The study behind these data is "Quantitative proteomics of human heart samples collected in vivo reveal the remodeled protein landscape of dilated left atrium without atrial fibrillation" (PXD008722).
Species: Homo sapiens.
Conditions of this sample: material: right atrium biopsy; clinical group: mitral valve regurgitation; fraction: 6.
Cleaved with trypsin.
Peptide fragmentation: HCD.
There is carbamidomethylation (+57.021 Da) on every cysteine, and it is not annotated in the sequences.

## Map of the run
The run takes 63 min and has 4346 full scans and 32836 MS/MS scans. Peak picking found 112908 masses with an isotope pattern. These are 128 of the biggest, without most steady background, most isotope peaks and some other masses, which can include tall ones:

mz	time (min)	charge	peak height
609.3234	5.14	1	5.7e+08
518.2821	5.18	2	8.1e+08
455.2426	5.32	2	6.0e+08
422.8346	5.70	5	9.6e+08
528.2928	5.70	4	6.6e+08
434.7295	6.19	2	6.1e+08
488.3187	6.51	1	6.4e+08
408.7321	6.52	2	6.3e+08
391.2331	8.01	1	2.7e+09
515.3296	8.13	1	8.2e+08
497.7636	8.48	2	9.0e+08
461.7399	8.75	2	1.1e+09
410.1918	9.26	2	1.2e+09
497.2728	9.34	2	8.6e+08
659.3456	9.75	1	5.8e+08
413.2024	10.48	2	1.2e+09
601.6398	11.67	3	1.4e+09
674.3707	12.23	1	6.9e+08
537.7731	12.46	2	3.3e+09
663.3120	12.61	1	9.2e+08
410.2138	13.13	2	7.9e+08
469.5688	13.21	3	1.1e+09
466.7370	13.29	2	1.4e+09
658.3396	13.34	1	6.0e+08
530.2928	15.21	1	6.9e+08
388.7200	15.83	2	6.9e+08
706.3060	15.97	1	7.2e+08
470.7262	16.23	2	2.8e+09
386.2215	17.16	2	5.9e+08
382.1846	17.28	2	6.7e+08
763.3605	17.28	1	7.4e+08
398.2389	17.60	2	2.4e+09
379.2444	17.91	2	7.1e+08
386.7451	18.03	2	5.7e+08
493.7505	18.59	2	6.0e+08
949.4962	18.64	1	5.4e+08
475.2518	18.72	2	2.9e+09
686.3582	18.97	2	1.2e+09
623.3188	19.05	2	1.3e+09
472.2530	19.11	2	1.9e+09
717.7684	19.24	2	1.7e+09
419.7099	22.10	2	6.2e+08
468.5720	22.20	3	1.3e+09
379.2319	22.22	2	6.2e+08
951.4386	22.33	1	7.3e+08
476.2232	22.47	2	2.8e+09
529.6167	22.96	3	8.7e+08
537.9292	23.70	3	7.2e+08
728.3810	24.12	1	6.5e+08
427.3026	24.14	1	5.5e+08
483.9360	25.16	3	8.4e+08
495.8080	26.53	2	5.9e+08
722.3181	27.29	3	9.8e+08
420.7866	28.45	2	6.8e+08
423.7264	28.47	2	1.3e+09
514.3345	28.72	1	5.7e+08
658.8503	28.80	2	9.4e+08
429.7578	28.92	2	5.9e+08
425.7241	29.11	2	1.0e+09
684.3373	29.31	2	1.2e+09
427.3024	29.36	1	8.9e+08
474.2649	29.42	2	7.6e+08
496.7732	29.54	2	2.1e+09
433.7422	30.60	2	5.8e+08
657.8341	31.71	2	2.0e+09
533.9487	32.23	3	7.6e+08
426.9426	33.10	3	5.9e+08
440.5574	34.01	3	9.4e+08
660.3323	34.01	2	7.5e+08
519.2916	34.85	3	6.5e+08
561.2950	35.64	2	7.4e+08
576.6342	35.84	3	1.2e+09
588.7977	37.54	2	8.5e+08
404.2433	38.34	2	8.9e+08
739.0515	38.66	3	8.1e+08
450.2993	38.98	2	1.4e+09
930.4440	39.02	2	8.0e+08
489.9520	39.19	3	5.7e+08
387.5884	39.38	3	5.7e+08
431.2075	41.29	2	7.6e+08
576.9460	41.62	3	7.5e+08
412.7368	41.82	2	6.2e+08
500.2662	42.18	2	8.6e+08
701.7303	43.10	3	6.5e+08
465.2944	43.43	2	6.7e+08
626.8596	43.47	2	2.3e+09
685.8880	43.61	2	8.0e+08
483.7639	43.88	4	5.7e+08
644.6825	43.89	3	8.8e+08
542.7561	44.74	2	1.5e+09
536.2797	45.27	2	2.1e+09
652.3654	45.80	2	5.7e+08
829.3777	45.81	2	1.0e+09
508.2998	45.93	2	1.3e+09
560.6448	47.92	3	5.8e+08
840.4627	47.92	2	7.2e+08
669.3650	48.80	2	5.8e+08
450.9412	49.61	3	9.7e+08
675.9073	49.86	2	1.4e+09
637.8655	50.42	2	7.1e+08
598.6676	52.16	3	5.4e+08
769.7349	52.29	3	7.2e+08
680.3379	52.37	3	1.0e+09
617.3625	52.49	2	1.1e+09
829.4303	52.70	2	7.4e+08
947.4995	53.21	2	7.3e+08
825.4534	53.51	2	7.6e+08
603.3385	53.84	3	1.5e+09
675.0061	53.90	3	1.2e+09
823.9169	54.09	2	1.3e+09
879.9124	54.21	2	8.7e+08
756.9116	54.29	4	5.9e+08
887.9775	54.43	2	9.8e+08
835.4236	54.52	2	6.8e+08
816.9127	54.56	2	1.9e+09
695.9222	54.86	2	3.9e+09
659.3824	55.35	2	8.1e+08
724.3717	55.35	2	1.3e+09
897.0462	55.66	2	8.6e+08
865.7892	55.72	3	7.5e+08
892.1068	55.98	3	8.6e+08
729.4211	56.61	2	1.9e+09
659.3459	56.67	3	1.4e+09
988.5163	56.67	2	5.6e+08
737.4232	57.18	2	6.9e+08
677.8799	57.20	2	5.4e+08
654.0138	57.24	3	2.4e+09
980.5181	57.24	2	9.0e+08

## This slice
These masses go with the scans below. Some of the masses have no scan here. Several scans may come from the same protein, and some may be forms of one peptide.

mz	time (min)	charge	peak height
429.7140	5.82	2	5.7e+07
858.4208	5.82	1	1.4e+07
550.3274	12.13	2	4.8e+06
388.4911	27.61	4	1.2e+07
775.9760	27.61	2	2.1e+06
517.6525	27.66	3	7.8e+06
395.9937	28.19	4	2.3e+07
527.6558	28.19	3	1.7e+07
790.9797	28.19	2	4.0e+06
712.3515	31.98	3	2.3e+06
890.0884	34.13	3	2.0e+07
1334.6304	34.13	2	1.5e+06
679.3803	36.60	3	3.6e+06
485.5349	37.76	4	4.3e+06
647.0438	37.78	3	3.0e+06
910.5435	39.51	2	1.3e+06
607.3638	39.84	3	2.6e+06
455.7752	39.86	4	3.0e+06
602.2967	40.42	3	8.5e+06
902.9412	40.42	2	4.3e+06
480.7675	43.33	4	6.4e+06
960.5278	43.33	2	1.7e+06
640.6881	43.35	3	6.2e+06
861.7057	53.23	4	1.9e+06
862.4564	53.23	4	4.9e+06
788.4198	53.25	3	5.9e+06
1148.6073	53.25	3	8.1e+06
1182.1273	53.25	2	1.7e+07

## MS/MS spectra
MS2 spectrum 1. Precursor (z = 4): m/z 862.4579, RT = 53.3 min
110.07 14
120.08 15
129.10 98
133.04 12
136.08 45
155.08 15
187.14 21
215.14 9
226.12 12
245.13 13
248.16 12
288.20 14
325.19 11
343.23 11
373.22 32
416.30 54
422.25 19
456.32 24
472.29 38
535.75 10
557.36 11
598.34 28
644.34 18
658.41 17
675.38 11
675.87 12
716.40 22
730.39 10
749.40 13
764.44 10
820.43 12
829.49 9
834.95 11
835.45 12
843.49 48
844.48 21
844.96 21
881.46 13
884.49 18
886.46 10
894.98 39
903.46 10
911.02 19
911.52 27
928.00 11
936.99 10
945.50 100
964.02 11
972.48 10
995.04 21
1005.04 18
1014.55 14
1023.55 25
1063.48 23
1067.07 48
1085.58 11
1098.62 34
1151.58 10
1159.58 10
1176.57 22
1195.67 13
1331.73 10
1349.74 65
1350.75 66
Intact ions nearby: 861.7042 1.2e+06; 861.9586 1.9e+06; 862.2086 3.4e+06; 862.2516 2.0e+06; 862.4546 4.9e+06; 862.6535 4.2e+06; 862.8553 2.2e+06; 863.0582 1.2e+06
Leading candidate: YGVGPGITSACIVANYPFKVPGPPGTPQVTAVTK as its M+3 isotope
Probability correct: 0.75
Not ruled out: YGVGPGITSACIVAN[+0.9840]YPFKVPGPPGTPQVTAVTK as its M+2 isotope (confidence 0.15)
Source protein: Titin (TTN, Q8WZ42)
Fragment assignments, assuming the first:
248.16,y2
843.49,y8
422.25,y8 2+
1098.62,y11
1195.67,y12
598.34,y12 2+
1349.74,y14
675.38,y14 2+
911.02,y18 2+
644.34,b7
903.46,b10
1063.48,b11
1176.57,b12
129.10,y1-H2O
1331.73,y14-H2O
325.19,internal PQV
373.22,internal PFK
472.29,internal PFKV
120.08,imm. F
133.04,imm. C(cam)
136.08,imm. Y
675.87,y14 2+ isotope
911.52,y18 2+ isotope
1350.75,y14 isotope

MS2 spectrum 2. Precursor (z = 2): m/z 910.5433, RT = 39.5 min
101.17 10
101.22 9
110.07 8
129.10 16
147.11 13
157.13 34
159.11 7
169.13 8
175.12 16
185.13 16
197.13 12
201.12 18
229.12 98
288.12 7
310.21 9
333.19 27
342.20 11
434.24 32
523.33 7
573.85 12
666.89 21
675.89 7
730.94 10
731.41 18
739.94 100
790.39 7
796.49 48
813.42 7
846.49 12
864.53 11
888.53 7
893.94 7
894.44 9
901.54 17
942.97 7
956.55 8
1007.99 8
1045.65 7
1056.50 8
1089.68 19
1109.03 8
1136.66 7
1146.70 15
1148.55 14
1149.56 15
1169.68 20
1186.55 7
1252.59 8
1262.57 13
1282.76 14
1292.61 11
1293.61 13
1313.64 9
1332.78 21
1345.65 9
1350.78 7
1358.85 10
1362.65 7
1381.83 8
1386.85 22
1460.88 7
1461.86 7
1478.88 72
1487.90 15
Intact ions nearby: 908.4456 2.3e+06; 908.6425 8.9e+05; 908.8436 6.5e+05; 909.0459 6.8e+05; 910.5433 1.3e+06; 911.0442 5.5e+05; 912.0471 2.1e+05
Leading candidate: VEIPVLGRPKPTVTWK
Probability correct: 0.99
Source protein: Titin (TTN, Q8WZ42)
Fragment assignments:
147.11,y1
333.19,y2
434.24,y3
731.41,y6
956.55,y8
1169.68,y10
1282.76,y11
1381.83,y12
1478.88,y13
739.94,y13 2+
796.49,y14 2+
229.12,b2
342.20,b3
864.53,b8
1089.68,b10
1386.85,b13
1487.90,b14
129.10,y1-H2O
1460.88,y13-H2O
1461.86,y13-NH3
730.94,y13-H2O 2+
201.12,a2
1358.85,a13
901.54,precursor-H2O 2+
169.13,internal PV-CO
197.13,internal PV
310.21,internal IPV
523.33,internal PVLGR

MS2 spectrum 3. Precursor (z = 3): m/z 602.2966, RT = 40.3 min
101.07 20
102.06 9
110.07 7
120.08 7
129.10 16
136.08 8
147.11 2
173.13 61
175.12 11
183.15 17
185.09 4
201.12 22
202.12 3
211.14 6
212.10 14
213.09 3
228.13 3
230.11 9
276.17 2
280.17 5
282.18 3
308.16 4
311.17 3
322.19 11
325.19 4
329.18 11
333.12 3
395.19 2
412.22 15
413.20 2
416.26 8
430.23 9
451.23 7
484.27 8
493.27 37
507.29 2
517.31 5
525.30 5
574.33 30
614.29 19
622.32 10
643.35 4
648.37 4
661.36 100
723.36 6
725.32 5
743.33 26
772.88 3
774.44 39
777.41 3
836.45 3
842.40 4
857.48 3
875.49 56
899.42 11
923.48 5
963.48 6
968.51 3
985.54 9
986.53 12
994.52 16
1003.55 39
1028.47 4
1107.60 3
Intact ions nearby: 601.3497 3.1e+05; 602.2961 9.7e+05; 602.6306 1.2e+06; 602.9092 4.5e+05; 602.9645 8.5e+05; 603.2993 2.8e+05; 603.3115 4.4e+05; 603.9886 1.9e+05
Leading candidate: FKTTGLEEGVEYEFR
Probability correct: 0.99
Source protein: Titin (TTN, Q8WZ42)
Fragment assignments:
175.12,y1
322.19,y2
451.23,y3
614.29,y4
743.33,y5
842.40,y6
899.42,y7
1028.47,y8
276.17,b2
648.37,b6
777.41,b7
963.48,b9
725.32,y5-H2O
102.06,imm. E
120.08,imm. F
136.08,imm. Y

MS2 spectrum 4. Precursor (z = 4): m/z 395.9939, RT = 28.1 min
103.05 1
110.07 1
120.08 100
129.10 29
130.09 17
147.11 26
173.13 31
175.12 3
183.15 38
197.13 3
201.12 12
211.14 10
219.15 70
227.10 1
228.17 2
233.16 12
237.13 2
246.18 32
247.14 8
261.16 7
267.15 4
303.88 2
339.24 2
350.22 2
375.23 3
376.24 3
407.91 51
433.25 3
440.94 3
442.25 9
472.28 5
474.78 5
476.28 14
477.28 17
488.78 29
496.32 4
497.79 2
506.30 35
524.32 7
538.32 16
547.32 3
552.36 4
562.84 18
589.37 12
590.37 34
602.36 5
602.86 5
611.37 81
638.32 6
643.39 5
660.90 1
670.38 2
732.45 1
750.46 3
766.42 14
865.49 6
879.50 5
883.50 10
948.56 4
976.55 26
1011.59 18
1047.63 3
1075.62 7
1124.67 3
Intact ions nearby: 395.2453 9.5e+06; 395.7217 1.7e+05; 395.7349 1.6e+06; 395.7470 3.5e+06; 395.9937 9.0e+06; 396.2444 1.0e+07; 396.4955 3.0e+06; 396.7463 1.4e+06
Leading candidate: LFVPIKGRPTPEVK
Probability correct: 0.99
Source protein: Titin (TTN, Q8WZ42)
Fragment assignments:
147.11,y1
246.18,y2
472.28,y4
670.38,y6
883.50,y8
442.25,y8 2+
1011.59,y9
506.30,y9 2+
1124.67,y10
562.84,y10 2+
611.37,y11 2+
407.91,y11 3+
660.90,y12 2+
440.94,y12 3+
261.16,b2
129.10,y1-H2O
130.09,y1-NH3
228.17,y2-H2O
865.49,y8-H2O
433.25,y8-H2O 2+
497.79,y9-NH3 2+
602.36,y11-H2O 2+
602.86,y11-NH3 2+
233.16,a2
183.15,internal PI-CO
197.13,internal VP
211.14,internal PI
219.15,internal FV-CO
227.10,internal PE
247.14,internal FV
339.24,internal PIK
552.36,internal PIKGR
120.08,imm. F

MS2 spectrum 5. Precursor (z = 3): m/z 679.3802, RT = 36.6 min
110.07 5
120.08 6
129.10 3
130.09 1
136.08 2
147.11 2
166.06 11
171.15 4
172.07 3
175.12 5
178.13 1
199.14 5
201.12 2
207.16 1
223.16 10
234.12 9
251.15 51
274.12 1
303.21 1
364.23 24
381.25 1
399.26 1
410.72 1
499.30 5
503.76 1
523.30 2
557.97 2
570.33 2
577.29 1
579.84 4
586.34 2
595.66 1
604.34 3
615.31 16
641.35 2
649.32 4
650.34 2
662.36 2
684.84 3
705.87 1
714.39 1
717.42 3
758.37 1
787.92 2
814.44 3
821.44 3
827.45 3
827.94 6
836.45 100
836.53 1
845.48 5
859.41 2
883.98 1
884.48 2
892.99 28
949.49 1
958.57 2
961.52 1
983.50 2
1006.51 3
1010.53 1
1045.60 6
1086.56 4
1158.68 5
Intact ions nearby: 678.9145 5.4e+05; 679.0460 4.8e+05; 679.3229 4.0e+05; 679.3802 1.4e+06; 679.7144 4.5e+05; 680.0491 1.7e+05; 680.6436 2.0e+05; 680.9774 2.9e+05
Leading candidate: IHIPFKGRPTPEITWSR as its M+1 isotope
Probability correct: 0.99
Source protein: Titin (TTN, Q8WZ42)
Fragment assignments:
175.12,y1
662.36,y5
1086.56,y9
650.34,y11 2+
714.39,y12 2+
787.92,y13 2+
836.45,y14 2+
557.97,y14 3+
892.99,y15 2+
595.66,y15 3+
961.52,y16 2+
641.35,y16 3+
251.15,b2
364.23,b3
705.87,y12-NH3 2+
827.45,y14-H2O 2+
827.94,y14-NH3 2+
883.98,y15-H2O 2+
884.48,y15-NH3 2+
223.16,a2
274.12,internal WS
586.34,internal PFKGR
110.07,imm. H
120.08,imm. F

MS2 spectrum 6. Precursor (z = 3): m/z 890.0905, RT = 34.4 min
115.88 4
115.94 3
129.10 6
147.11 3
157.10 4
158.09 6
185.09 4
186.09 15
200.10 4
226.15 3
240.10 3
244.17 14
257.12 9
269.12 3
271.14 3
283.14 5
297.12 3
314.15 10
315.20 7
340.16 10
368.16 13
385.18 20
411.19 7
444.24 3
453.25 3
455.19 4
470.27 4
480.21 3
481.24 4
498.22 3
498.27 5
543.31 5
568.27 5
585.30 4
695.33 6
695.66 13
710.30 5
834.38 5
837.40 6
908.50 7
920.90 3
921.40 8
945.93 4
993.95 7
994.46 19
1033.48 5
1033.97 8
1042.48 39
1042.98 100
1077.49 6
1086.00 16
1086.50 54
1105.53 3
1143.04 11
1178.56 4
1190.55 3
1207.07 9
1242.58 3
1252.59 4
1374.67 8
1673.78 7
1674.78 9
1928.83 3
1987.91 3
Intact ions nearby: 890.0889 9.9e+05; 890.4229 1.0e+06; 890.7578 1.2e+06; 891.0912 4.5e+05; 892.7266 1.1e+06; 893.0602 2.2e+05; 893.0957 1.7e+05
Leading candidate: NAAGAISPPSEPSDAITCRDDVEAPK
Probability correct: 0.99
Source protein: Titin (TTN, Q8WZ42)
Fragment assignments:
147.11,y1
244.17,y2
315.20,y3
444.24,y4
543.31,y5
1190.55,y10
1374.67,y12
1673.78,y15
837.40,y15 2+
993.95,y18 2+
1042.48,y19 2+
1086.00,y20 2+
186.09,b2
257.12,b3
314.15,b4
385.18,b5
498.27,b6
585.30,b7
129.10,y1-H2O
226.15,y2-H2O
1033.48,y19-H2O 2+
1033.97,y19-NH3 2+
1077.49,y20-NH3 2+
240.10,b3-NH3
297.12,b4-NH3
368.16,b5-NH3
481.24,b6-NH3
568.27,b7-NH3
158.09,a2
470.27,a6
157.10,internal SP-CO
185.09,internal SP
200.10,internal AAG
271.14,internal AAGA
411.19,internal PPSE
498.22,internal PSEPS
1674.78,y15 isotope

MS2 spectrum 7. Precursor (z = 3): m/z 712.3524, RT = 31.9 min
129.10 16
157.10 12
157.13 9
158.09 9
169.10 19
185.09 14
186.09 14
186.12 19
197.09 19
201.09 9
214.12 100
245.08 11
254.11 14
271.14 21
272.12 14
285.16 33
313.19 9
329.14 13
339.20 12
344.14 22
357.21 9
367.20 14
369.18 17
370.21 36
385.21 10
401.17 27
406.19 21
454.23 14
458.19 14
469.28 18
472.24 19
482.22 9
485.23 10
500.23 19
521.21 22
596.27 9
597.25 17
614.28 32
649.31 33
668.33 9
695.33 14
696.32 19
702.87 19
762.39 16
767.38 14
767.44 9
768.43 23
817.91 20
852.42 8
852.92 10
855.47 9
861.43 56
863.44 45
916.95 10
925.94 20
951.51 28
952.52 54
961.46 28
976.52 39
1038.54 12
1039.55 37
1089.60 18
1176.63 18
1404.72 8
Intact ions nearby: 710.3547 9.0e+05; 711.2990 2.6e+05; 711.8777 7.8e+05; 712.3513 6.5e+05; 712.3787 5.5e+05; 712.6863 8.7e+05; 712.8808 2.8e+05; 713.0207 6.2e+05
Leading candidate: VNAESTENNSLLTIKDACR
Probability correct: 0.99
Source protein: Titin (TTN, Q8WZ42)
Fragment assignments:
406.19,y3
521.21,y4
649.31,y5
762.39,y6
863.44,y7
976.52,y8
1089.60,y9
1176.63,y10
1404.72,y12
702.87,y12 2+
767.38,y13 2+
817.91,y14 2+
861.43,y15 2+
925.94,y16 2+
961.46,y17 2+
214.12,b2
285.16,b3
158.09,y1-NH3
852.42,y15-H2O 2+
852.92,y15-NH3 2+
916.95,y16-H2O 2+
197.09,b2-NH3
186.12,a2
186.09,internal NA
201.09,internal AE
357.21,internal IKD

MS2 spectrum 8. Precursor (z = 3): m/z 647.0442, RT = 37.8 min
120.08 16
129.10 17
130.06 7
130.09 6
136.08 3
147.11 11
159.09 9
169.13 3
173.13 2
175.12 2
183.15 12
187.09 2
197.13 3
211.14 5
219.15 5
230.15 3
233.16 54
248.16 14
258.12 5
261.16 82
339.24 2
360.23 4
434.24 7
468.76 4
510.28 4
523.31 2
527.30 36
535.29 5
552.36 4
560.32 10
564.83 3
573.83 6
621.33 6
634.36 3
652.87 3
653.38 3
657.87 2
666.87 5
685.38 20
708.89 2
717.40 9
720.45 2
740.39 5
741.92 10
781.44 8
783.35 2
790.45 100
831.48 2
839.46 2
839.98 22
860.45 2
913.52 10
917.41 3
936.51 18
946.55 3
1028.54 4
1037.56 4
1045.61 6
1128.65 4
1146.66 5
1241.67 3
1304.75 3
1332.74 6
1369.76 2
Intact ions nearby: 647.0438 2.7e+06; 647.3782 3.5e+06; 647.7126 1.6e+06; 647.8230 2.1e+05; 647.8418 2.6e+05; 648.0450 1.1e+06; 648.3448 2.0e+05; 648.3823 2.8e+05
Leading candidate: IFVPIKGRPAPEVTWTK
Probability correct: 0.99
Source protein: Titin (TTN, Q8WZ42)
Fragment assignments:
147.11,y1
248.16,y2
434.24,y3
535.29,y4
634.36,y5
860.45,y7
1028.54,y9
1241.67,y11
621.33,y11 2+
1369.76,y12
685.38,y12 2+
741.92,y13 2+
790.45,y14 2+
527.30,y14 3+
839.98,y15 2+
560.32,y15 3+
913.52,y16 2+
261.16,b2
360.23,b3
129.10,y1-H2O
130.09,y1-NH3
230.15,y2-H2O
781.44,y14-H2O 2+
233.16,a2
169.13,internal VP-CO
183.15,internal PI-CO
197.13,internal VP
211.14,internal PI
339.24,internal PIK
552.36,internal PIKGR
120.08,imm. F
159.09,imm. W

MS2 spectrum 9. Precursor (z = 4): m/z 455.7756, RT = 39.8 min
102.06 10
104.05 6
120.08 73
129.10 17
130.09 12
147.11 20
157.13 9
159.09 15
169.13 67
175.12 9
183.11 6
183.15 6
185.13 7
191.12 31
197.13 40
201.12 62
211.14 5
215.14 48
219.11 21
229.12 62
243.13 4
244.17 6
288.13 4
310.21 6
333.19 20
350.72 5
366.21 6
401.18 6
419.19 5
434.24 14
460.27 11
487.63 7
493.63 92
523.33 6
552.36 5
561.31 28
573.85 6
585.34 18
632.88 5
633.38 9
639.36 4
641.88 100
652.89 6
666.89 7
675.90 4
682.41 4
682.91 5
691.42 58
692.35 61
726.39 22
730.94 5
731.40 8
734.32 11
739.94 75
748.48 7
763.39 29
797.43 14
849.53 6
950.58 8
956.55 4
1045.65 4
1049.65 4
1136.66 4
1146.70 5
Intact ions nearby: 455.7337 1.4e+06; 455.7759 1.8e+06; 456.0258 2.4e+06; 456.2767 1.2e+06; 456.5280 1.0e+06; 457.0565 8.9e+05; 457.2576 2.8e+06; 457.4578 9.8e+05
The same neutral mass as scan 2, in a different charge state and at about the same time. The peaks in common include that scan's b2, y1, y2, y3, y6, y8 and y13 2+.
Leading candidate: VEIPVLGRPKPTVTWK
Probability correct: 0.99
Source protein: Titin (TTN, Q8WZ42)
Fragment assignments:
147.11,y1
333.19,y2
434.24,y3
731.40,y6
366.21,y6 2+
956.55,y8
585.34,y10 2+
641.88,y11 2+
691.42,y12 2+
739.94,y13 2+
493.63,y13 3+
229.12,b2
129.10,y1-H2O
130.09,y1-NH3
632.88,y11-H2O 2+
682.41,y12-H2O 2+
730.94,y13-H2O 2+
201.12,a2
169.13,internal PV-CO
183.15,internal IP-CO
197.13,internal PV
211.14,internal IP
215.14,internal EI-CO
243.13,internal EI
288.13,internal TW
310.21,internal IPV
523.33,internal PVLGR
102.06,imm. E
159.09,imm. W
682.91,y12-H2O 2+ isotope

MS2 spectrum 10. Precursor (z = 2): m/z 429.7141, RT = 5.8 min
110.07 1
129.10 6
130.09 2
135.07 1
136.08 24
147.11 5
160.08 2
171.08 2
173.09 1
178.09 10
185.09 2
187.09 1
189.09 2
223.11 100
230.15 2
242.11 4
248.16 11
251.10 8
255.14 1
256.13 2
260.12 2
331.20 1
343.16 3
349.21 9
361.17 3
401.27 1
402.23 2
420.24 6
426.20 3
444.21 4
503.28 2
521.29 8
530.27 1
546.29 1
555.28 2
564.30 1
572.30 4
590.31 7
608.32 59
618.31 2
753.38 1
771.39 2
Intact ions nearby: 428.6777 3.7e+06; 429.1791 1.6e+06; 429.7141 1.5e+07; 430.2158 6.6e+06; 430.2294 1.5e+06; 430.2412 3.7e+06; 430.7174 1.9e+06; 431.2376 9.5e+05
Leading candidate: SYSTATTK
Probability correct: 0.99
Source protein: Titin (TTN, Q8WZ42)
Fragment assignments:
147.11,y1
248.16,y2
349.21,y3
420.24,y4
521.29,y5
608.32,y6
771.39,y7
251.10,b2
129.10,y1-H2O
130.09,y1-NH3
230.15,y2-H2O
331.20,y3-H2O
402.23,y4-H2O
503.28,y5-H2O
590.31,y6-H2O
753.38,y7-H2O
223.11,a2
171.08,internal ST-H2O
173.09,internal TA
189.09,internal ST
242.11,internal STA-H2O
260.12,internal STA
361.17,internal STAT
136.08,imm. Y

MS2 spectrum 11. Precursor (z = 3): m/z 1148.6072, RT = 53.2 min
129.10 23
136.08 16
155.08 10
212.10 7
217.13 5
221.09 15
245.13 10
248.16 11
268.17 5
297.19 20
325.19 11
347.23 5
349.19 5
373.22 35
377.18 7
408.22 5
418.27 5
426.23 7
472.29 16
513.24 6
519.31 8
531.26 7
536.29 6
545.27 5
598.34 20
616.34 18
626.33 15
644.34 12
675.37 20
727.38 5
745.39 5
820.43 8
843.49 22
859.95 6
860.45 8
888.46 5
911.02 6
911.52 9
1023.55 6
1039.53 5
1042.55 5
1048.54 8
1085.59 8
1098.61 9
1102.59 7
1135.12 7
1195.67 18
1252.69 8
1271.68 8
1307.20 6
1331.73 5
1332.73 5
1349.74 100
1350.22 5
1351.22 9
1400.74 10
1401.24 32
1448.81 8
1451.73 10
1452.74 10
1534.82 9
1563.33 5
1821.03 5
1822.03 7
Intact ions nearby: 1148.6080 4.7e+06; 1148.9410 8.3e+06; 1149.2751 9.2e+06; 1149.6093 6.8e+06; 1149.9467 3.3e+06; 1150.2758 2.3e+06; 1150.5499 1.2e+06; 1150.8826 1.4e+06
Leading candidate: YGVGPGITSACIVANYPFKVPGPPGTPQVTAVTK
Probability correct: 0.90
Source protein: Titin (TTN, Q8WZ42)
Fragment assignments:
248.16,y2
347.23,y3
418.27,y4
519.31,y5
843.49,y8
1098.61,y11
1195.67,y12
598.34,y12 2+
1252.69,y13
1349.74,y14
675.37,y14 2+
1448.81,y15
1821.03,y18
911.02,y18 2+
1350.22,y26 2+
1400.74,y27 2+
221.09,b2
377.18,b4
531.26,b6
644.34,b7
745.39,b8
129.10,y1-H2O
1331.73,y14-H2O
513.24,b6-H2O
626.33,b7-H2O
727.38,b8-H2O
1039.53,b20-NH3 2+
349.19,a4
616.34,a7
155.08,internal GP
212.10,internal GPG
217.13,internal PF-CO
245.13,internal PF
268.17,internal PGI
325.19,internal PQV
373.22,internal PFK
426.23,internal TPQV
472.29,internal PFKV
536.29,internal YPFK
136.08,imm. Y
911.52,y18 2+ isotope
1332.73,y14-H2O isotope
1822.03,y18 isotope

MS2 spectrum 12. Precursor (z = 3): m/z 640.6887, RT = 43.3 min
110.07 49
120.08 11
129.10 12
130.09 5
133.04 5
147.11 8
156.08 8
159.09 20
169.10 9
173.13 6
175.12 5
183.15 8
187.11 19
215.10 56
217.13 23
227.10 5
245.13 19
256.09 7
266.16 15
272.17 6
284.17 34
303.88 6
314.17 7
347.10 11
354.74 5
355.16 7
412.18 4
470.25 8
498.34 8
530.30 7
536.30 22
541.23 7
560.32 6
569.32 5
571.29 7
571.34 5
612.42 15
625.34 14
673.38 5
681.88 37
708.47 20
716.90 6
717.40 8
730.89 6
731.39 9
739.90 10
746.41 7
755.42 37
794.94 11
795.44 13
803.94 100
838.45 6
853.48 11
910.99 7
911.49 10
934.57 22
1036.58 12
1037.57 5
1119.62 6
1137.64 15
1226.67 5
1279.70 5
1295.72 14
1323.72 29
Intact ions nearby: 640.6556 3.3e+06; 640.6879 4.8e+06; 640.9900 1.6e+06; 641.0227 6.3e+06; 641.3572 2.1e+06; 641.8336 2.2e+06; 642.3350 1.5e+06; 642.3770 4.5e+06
Leading candidate: VDVPFIGRPTPAVTWHK
Probability correct: 0.99
Source protein: Titin (TTN, Q8WZ42)
Fragment assignments:
147.11,y1
284.17,y2
470.25,y3
838.45,y7
625.34,y11 2+
681.88,y12 2+
755.42,y13 2+
803.94,y14 2+
536.30,y14 3+
853.48,y15 2+
569.32,y15 3+
910.99,y16 2+
215.10,b2
314.17,b3
129.10,y1-H2O
130.09,y1-NH3
266.16,y2-H2O
746.41,y13-H2O 2+
794.94,y14-H2O 2+
716.90,b14-H2O 2+
717.40,b14-NH3 2+
187.11,a2
169.10,internal PA
217.13,internal PF-CO
245.13,internal PF
571.34,internal PFIGR
110.07,imm. H
120.08,imm. F
159.09,imm. W
795.44,y14-H2O 2+ isotope
911.49,y16 2+ isotope
Probably mixed in: GECVPGEQEPEPILIPR/3 at m/z 640.66, with y1 175.12, y2 272.17, b3 347.10, y4 498.34, y6 708.47, y8 934.57

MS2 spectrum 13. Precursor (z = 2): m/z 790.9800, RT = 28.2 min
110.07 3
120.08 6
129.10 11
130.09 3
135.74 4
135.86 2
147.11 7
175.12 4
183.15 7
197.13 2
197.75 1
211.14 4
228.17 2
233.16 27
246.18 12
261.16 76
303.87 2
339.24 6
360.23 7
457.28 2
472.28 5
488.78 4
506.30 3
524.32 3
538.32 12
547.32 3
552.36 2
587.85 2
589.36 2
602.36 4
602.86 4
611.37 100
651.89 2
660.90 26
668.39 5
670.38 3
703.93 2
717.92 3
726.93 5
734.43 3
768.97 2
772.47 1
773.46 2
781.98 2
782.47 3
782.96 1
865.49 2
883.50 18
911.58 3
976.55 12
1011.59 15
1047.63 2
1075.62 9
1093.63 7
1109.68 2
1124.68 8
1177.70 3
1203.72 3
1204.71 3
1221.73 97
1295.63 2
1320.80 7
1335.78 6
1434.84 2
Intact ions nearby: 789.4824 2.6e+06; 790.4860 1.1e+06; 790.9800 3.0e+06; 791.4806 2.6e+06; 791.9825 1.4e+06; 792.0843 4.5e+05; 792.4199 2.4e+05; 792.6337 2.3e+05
Same neutral mass as scan 4, at another charge and at about the same time. Recurring here: scan 4's y4, y6, y8, y9, y9 2+, y10, y11 2+ and y12 2+.
Leading candidate: LFVPIKGRPTPEVK
Probability correct: 0.99
Source protein: Titin (TTN, Q8WZ42)
Fragment assignments:
147.11,y1
246.18,y2
472.28,y4
670.38,y6
883.50,y8
1011.59,y9
506.30,y9 2+
1124.68,y10
1221.73,y11
611.37,y11 2+
1320.80,y12
660.90,y12 2+
734.43,y13 2+
261.16,b2
360.23,b3
457.28,b4
911.58,b8
1109.68,b10
1335.78,b12
668.39,b12 2+
1434.84,b13
717.92,b13 2+
129.10,y1-H2O
130.09,y1-NH3
228.17,y2-H2O
865.49,y8-H2O
1203.72,y11-H2O
1204.71,y11-NH3
602.36,y11-H2O 2+
602.86,y11-NH3 2+
651.89,y12-H2O 2+
233.16,a2
781.98,precursor-H2O 2+
782.47,precursor-NH3 2+
183.15,internal PI-CO
197.13,internal VP
211.14,internal PI
339.24,internal PIK
552.36,internal PIKGR
120.08,imm. F

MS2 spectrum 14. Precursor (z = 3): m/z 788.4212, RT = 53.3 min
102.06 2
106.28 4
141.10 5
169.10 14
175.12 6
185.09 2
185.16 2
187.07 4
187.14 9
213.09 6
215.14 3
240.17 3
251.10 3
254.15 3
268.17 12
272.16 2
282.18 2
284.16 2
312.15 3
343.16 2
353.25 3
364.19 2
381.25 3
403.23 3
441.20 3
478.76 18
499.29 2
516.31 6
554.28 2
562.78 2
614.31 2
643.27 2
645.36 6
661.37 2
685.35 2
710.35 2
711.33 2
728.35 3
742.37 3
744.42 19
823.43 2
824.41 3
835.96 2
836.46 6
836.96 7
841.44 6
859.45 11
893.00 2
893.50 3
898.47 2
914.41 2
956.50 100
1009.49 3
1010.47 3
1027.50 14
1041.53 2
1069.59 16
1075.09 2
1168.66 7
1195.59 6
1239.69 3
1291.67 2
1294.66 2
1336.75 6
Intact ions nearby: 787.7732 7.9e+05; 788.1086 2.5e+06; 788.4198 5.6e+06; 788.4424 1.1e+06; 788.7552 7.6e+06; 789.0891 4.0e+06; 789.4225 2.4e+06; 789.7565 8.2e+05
Leading candidate: ISAINDAGVGEPAVIPDVEIVER
Probability correct: 0.99
Source protein: Titin (TTN, Q8WZ42)
Fragment assignments:
175.12,y1
403.23,y3
516.31,y4
645.36,y5
744.42,y6
859.45,y7
956.50,y8
478.76,y8 2+
1069.59,y9
1168.66,y10
1239.69,y11
1336.75,y12
272.16,b3
499.29,b5
614.31,b6
685.35,b7
742.37,b8
841.44,b9
898.47,b10
1027.50,b11
1195.59,b13
1294.66,b14
254.15,b3-H2O
823.43,b9-H2O
824.41,b9-NH3
1009.49,b11-H2O
1010.47,b11-NH3
141.10,internal PA-CO
169.10,internal PA
185.09,internal PD-CO
187.07,internal DA
213.09,internal PD
268.17,internal PAV
312.15,internal PDV
343.16,internal IND
381.25,internal PAVI
441.20,internal PDVE
554.28,internal PDVEI
102.06,imm. E

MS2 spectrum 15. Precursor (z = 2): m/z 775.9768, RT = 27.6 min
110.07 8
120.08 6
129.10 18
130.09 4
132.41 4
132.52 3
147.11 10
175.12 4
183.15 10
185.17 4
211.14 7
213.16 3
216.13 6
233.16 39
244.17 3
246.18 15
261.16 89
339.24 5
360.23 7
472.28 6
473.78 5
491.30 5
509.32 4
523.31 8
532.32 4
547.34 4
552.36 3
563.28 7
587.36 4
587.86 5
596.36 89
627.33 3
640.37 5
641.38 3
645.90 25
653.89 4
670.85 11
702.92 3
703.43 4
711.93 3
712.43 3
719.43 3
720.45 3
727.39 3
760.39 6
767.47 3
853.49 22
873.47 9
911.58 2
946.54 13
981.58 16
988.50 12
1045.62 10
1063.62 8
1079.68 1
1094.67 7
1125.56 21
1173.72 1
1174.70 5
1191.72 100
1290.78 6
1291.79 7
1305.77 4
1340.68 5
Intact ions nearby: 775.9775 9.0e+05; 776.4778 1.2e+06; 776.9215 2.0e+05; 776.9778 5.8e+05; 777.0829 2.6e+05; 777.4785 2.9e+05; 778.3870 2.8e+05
Leading candidate: LFVPIKGRPAPEVK
Probability correct: 0.99
Source protein: Titin (TTN, Q8WZ42)
Fragment assignments:
147.11,y1
246.18,y2
472.28,y4
640.37,y6
853.49,y8
981.58,y9
491.30,y9 2+
1094.67,y10
1191.72,y11
596.36,y11 2+
1290.78,y12
645.90,y12 2+
719.43,y13 2+
261.16,b2
360.23,b3
911.58,b8
1079.68,b10
1305.77,b12
702.92,b13 2+
129.10,y1-H2O
130.09,y1-NH3
1173.72,y11-H2O
1174.70,y11-NH3
587.36,y11-H2O 2+
233.16,a2
767.47,precursor-NH3 2+
183.15,internal PI-CO
211.14,internal PI
339.24,internal PIK
552.36,internal PIKGR
120.08,imm. F
587.86,y11-H2O 2+ isotope
703.43,b13 2+ isotope
1291.79,y12 isotope

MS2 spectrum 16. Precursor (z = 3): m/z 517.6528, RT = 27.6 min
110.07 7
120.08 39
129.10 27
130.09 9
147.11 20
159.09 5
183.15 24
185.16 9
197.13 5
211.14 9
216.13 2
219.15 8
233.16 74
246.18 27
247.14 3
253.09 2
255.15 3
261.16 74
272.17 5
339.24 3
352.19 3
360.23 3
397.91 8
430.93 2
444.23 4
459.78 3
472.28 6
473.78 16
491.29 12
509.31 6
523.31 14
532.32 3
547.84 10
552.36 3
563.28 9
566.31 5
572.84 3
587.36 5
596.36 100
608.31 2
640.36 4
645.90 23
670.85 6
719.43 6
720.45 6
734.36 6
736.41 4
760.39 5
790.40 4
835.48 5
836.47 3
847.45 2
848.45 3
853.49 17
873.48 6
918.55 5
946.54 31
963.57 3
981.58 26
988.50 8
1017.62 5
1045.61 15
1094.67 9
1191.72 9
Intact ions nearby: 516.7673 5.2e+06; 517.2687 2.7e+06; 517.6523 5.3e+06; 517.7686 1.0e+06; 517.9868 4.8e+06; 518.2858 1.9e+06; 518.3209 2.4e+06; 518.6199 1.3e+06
Same neutral mass as scan 15, at another charge and at about the same time. The peaks in common include that scan's y8, y9, y9 2+, y10, y11, y11 2+, y12 2+ and y13 2+.
Leading candidate: LFVPIKGRPAPEVK
Probability correct: 0.99
Source protein: Titin (TTN, Q8WZ42)
Fragment assignments:
147.11,y1
246.18,y2
472.28,y4
640.36,y6
853.49,y8
981.58,y9
491.29,y9 2+
1094.67,y10
547.84,y10 2+
1191.72,y11
596.36,y11 2+
397.91,y11 3+
645.90,y12 2+
430.93,y12 3+
719.43,y13 2+
261.16,b2
360.23,b3
129.10,y1-H2O
130.09,y1-NH3
835.48,y8-H2O
963.57,y9-H2O
587.36,y11-H2O 2+
233.16,a2
183.15,internal PI-CO
197.13,internal VP
211.14,internal PI
219.15,internal FV-CO
247.14,internal FV
339.24,internal PIK
552.36,internal PIKGR
120.08,imm. F

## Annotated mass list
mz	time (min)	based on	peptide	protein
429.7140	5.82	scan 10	SYSTATTK	TTN
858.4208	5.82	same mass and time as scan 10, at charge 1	SYSTATTK	TTN
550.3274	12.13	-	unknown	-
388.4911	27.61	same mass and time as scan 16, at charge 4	LFVPIKGRPAPEVK	TTN
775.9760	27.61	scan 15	LFVPIKGRPAPEVK	TTN
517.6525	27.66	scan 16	LFVPIKGRPAPEVK	TTN
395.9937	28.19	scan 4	LFVPIKGRPTPEVK	TTN
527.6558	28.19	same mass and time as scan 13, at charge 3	LFVPIKGRPTPEVK	TTN
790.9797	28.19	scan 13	LFVPIKGRPTPEVK	TTN
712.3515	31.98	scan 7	VNAESTENNSLLTIKDACR	TTN
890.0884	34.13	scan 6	NAAGAISPPSEPSDAITCRDDVEAPK	TTN
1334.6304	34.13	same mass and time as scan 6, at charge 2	NAAGAISPPSEPSDAITCRDDVEAPK	TTN
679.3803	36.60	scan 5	IHIPFKGRPTPEITWSR as its M+1 isotope	TTN
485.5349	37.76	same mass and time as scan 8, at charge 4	IFVPIKGRPAPEVTWTK	TTN
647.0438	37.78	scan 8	IFVPIKGRPAPEVTWTK	TTN
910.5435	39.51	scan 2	VEIPVLGRPKPTVTWK	TTN
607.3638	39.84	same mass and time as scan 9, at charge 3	VEIPVLGRPKPTVTWK	TTN
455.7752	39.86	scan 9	VEIPVLGRPKPTVTWK	TTN
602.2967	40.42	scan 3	FKTTGLEEGVEYEFR	TTN
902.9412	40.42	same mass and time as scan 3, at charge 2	FKTTGLEEGVEYEFR	TTN
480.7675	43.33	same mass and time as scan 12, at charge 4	VDVPFIGRPTPAVTWHK	TTN
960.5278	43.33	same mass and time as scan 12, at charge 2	VDVPFIGRPTPAVTWHK	TTN
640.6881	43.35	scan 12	VDVPFIGRPTPAVTWHK	TTN
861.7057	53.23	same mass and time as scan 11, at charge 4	YGVGPGITSACIVANYPFKVPGPPGTPQVTAVTK	TTN
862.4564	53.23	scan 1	YGVGPGITSACIVANYPFKVPGPPGTPQVTAVTK as its M+3 isotope (uncertain)	TTN
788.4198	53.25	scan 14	ISAINDAGVGEPAVIPDVEIVER	TTN
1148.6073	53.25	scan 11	YGVGPGITSACIVANYPFKVPGPPGTPQVTAVTK	TTN
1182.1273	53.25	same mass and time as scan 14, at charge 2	ISAINDAGVGEPAVIPDVEIVER	TTN

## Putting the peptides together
- Scans 1, 2, 3, 4, 5, 6, 7, 8, 9, 10, 11, 12, 13, 14, 15 and 16: 12 peptides of Titin (TTN, Q8WZ42). These scans cover residues 21675-21697, 21723-21739, 21840-21847, 22012-22027, 22166-22199, 22362-22387, 22807-22820, 23094-23110, 23121-23139, 23327-23341, 23889-23902 and 24971-24987 of its 34350 residues.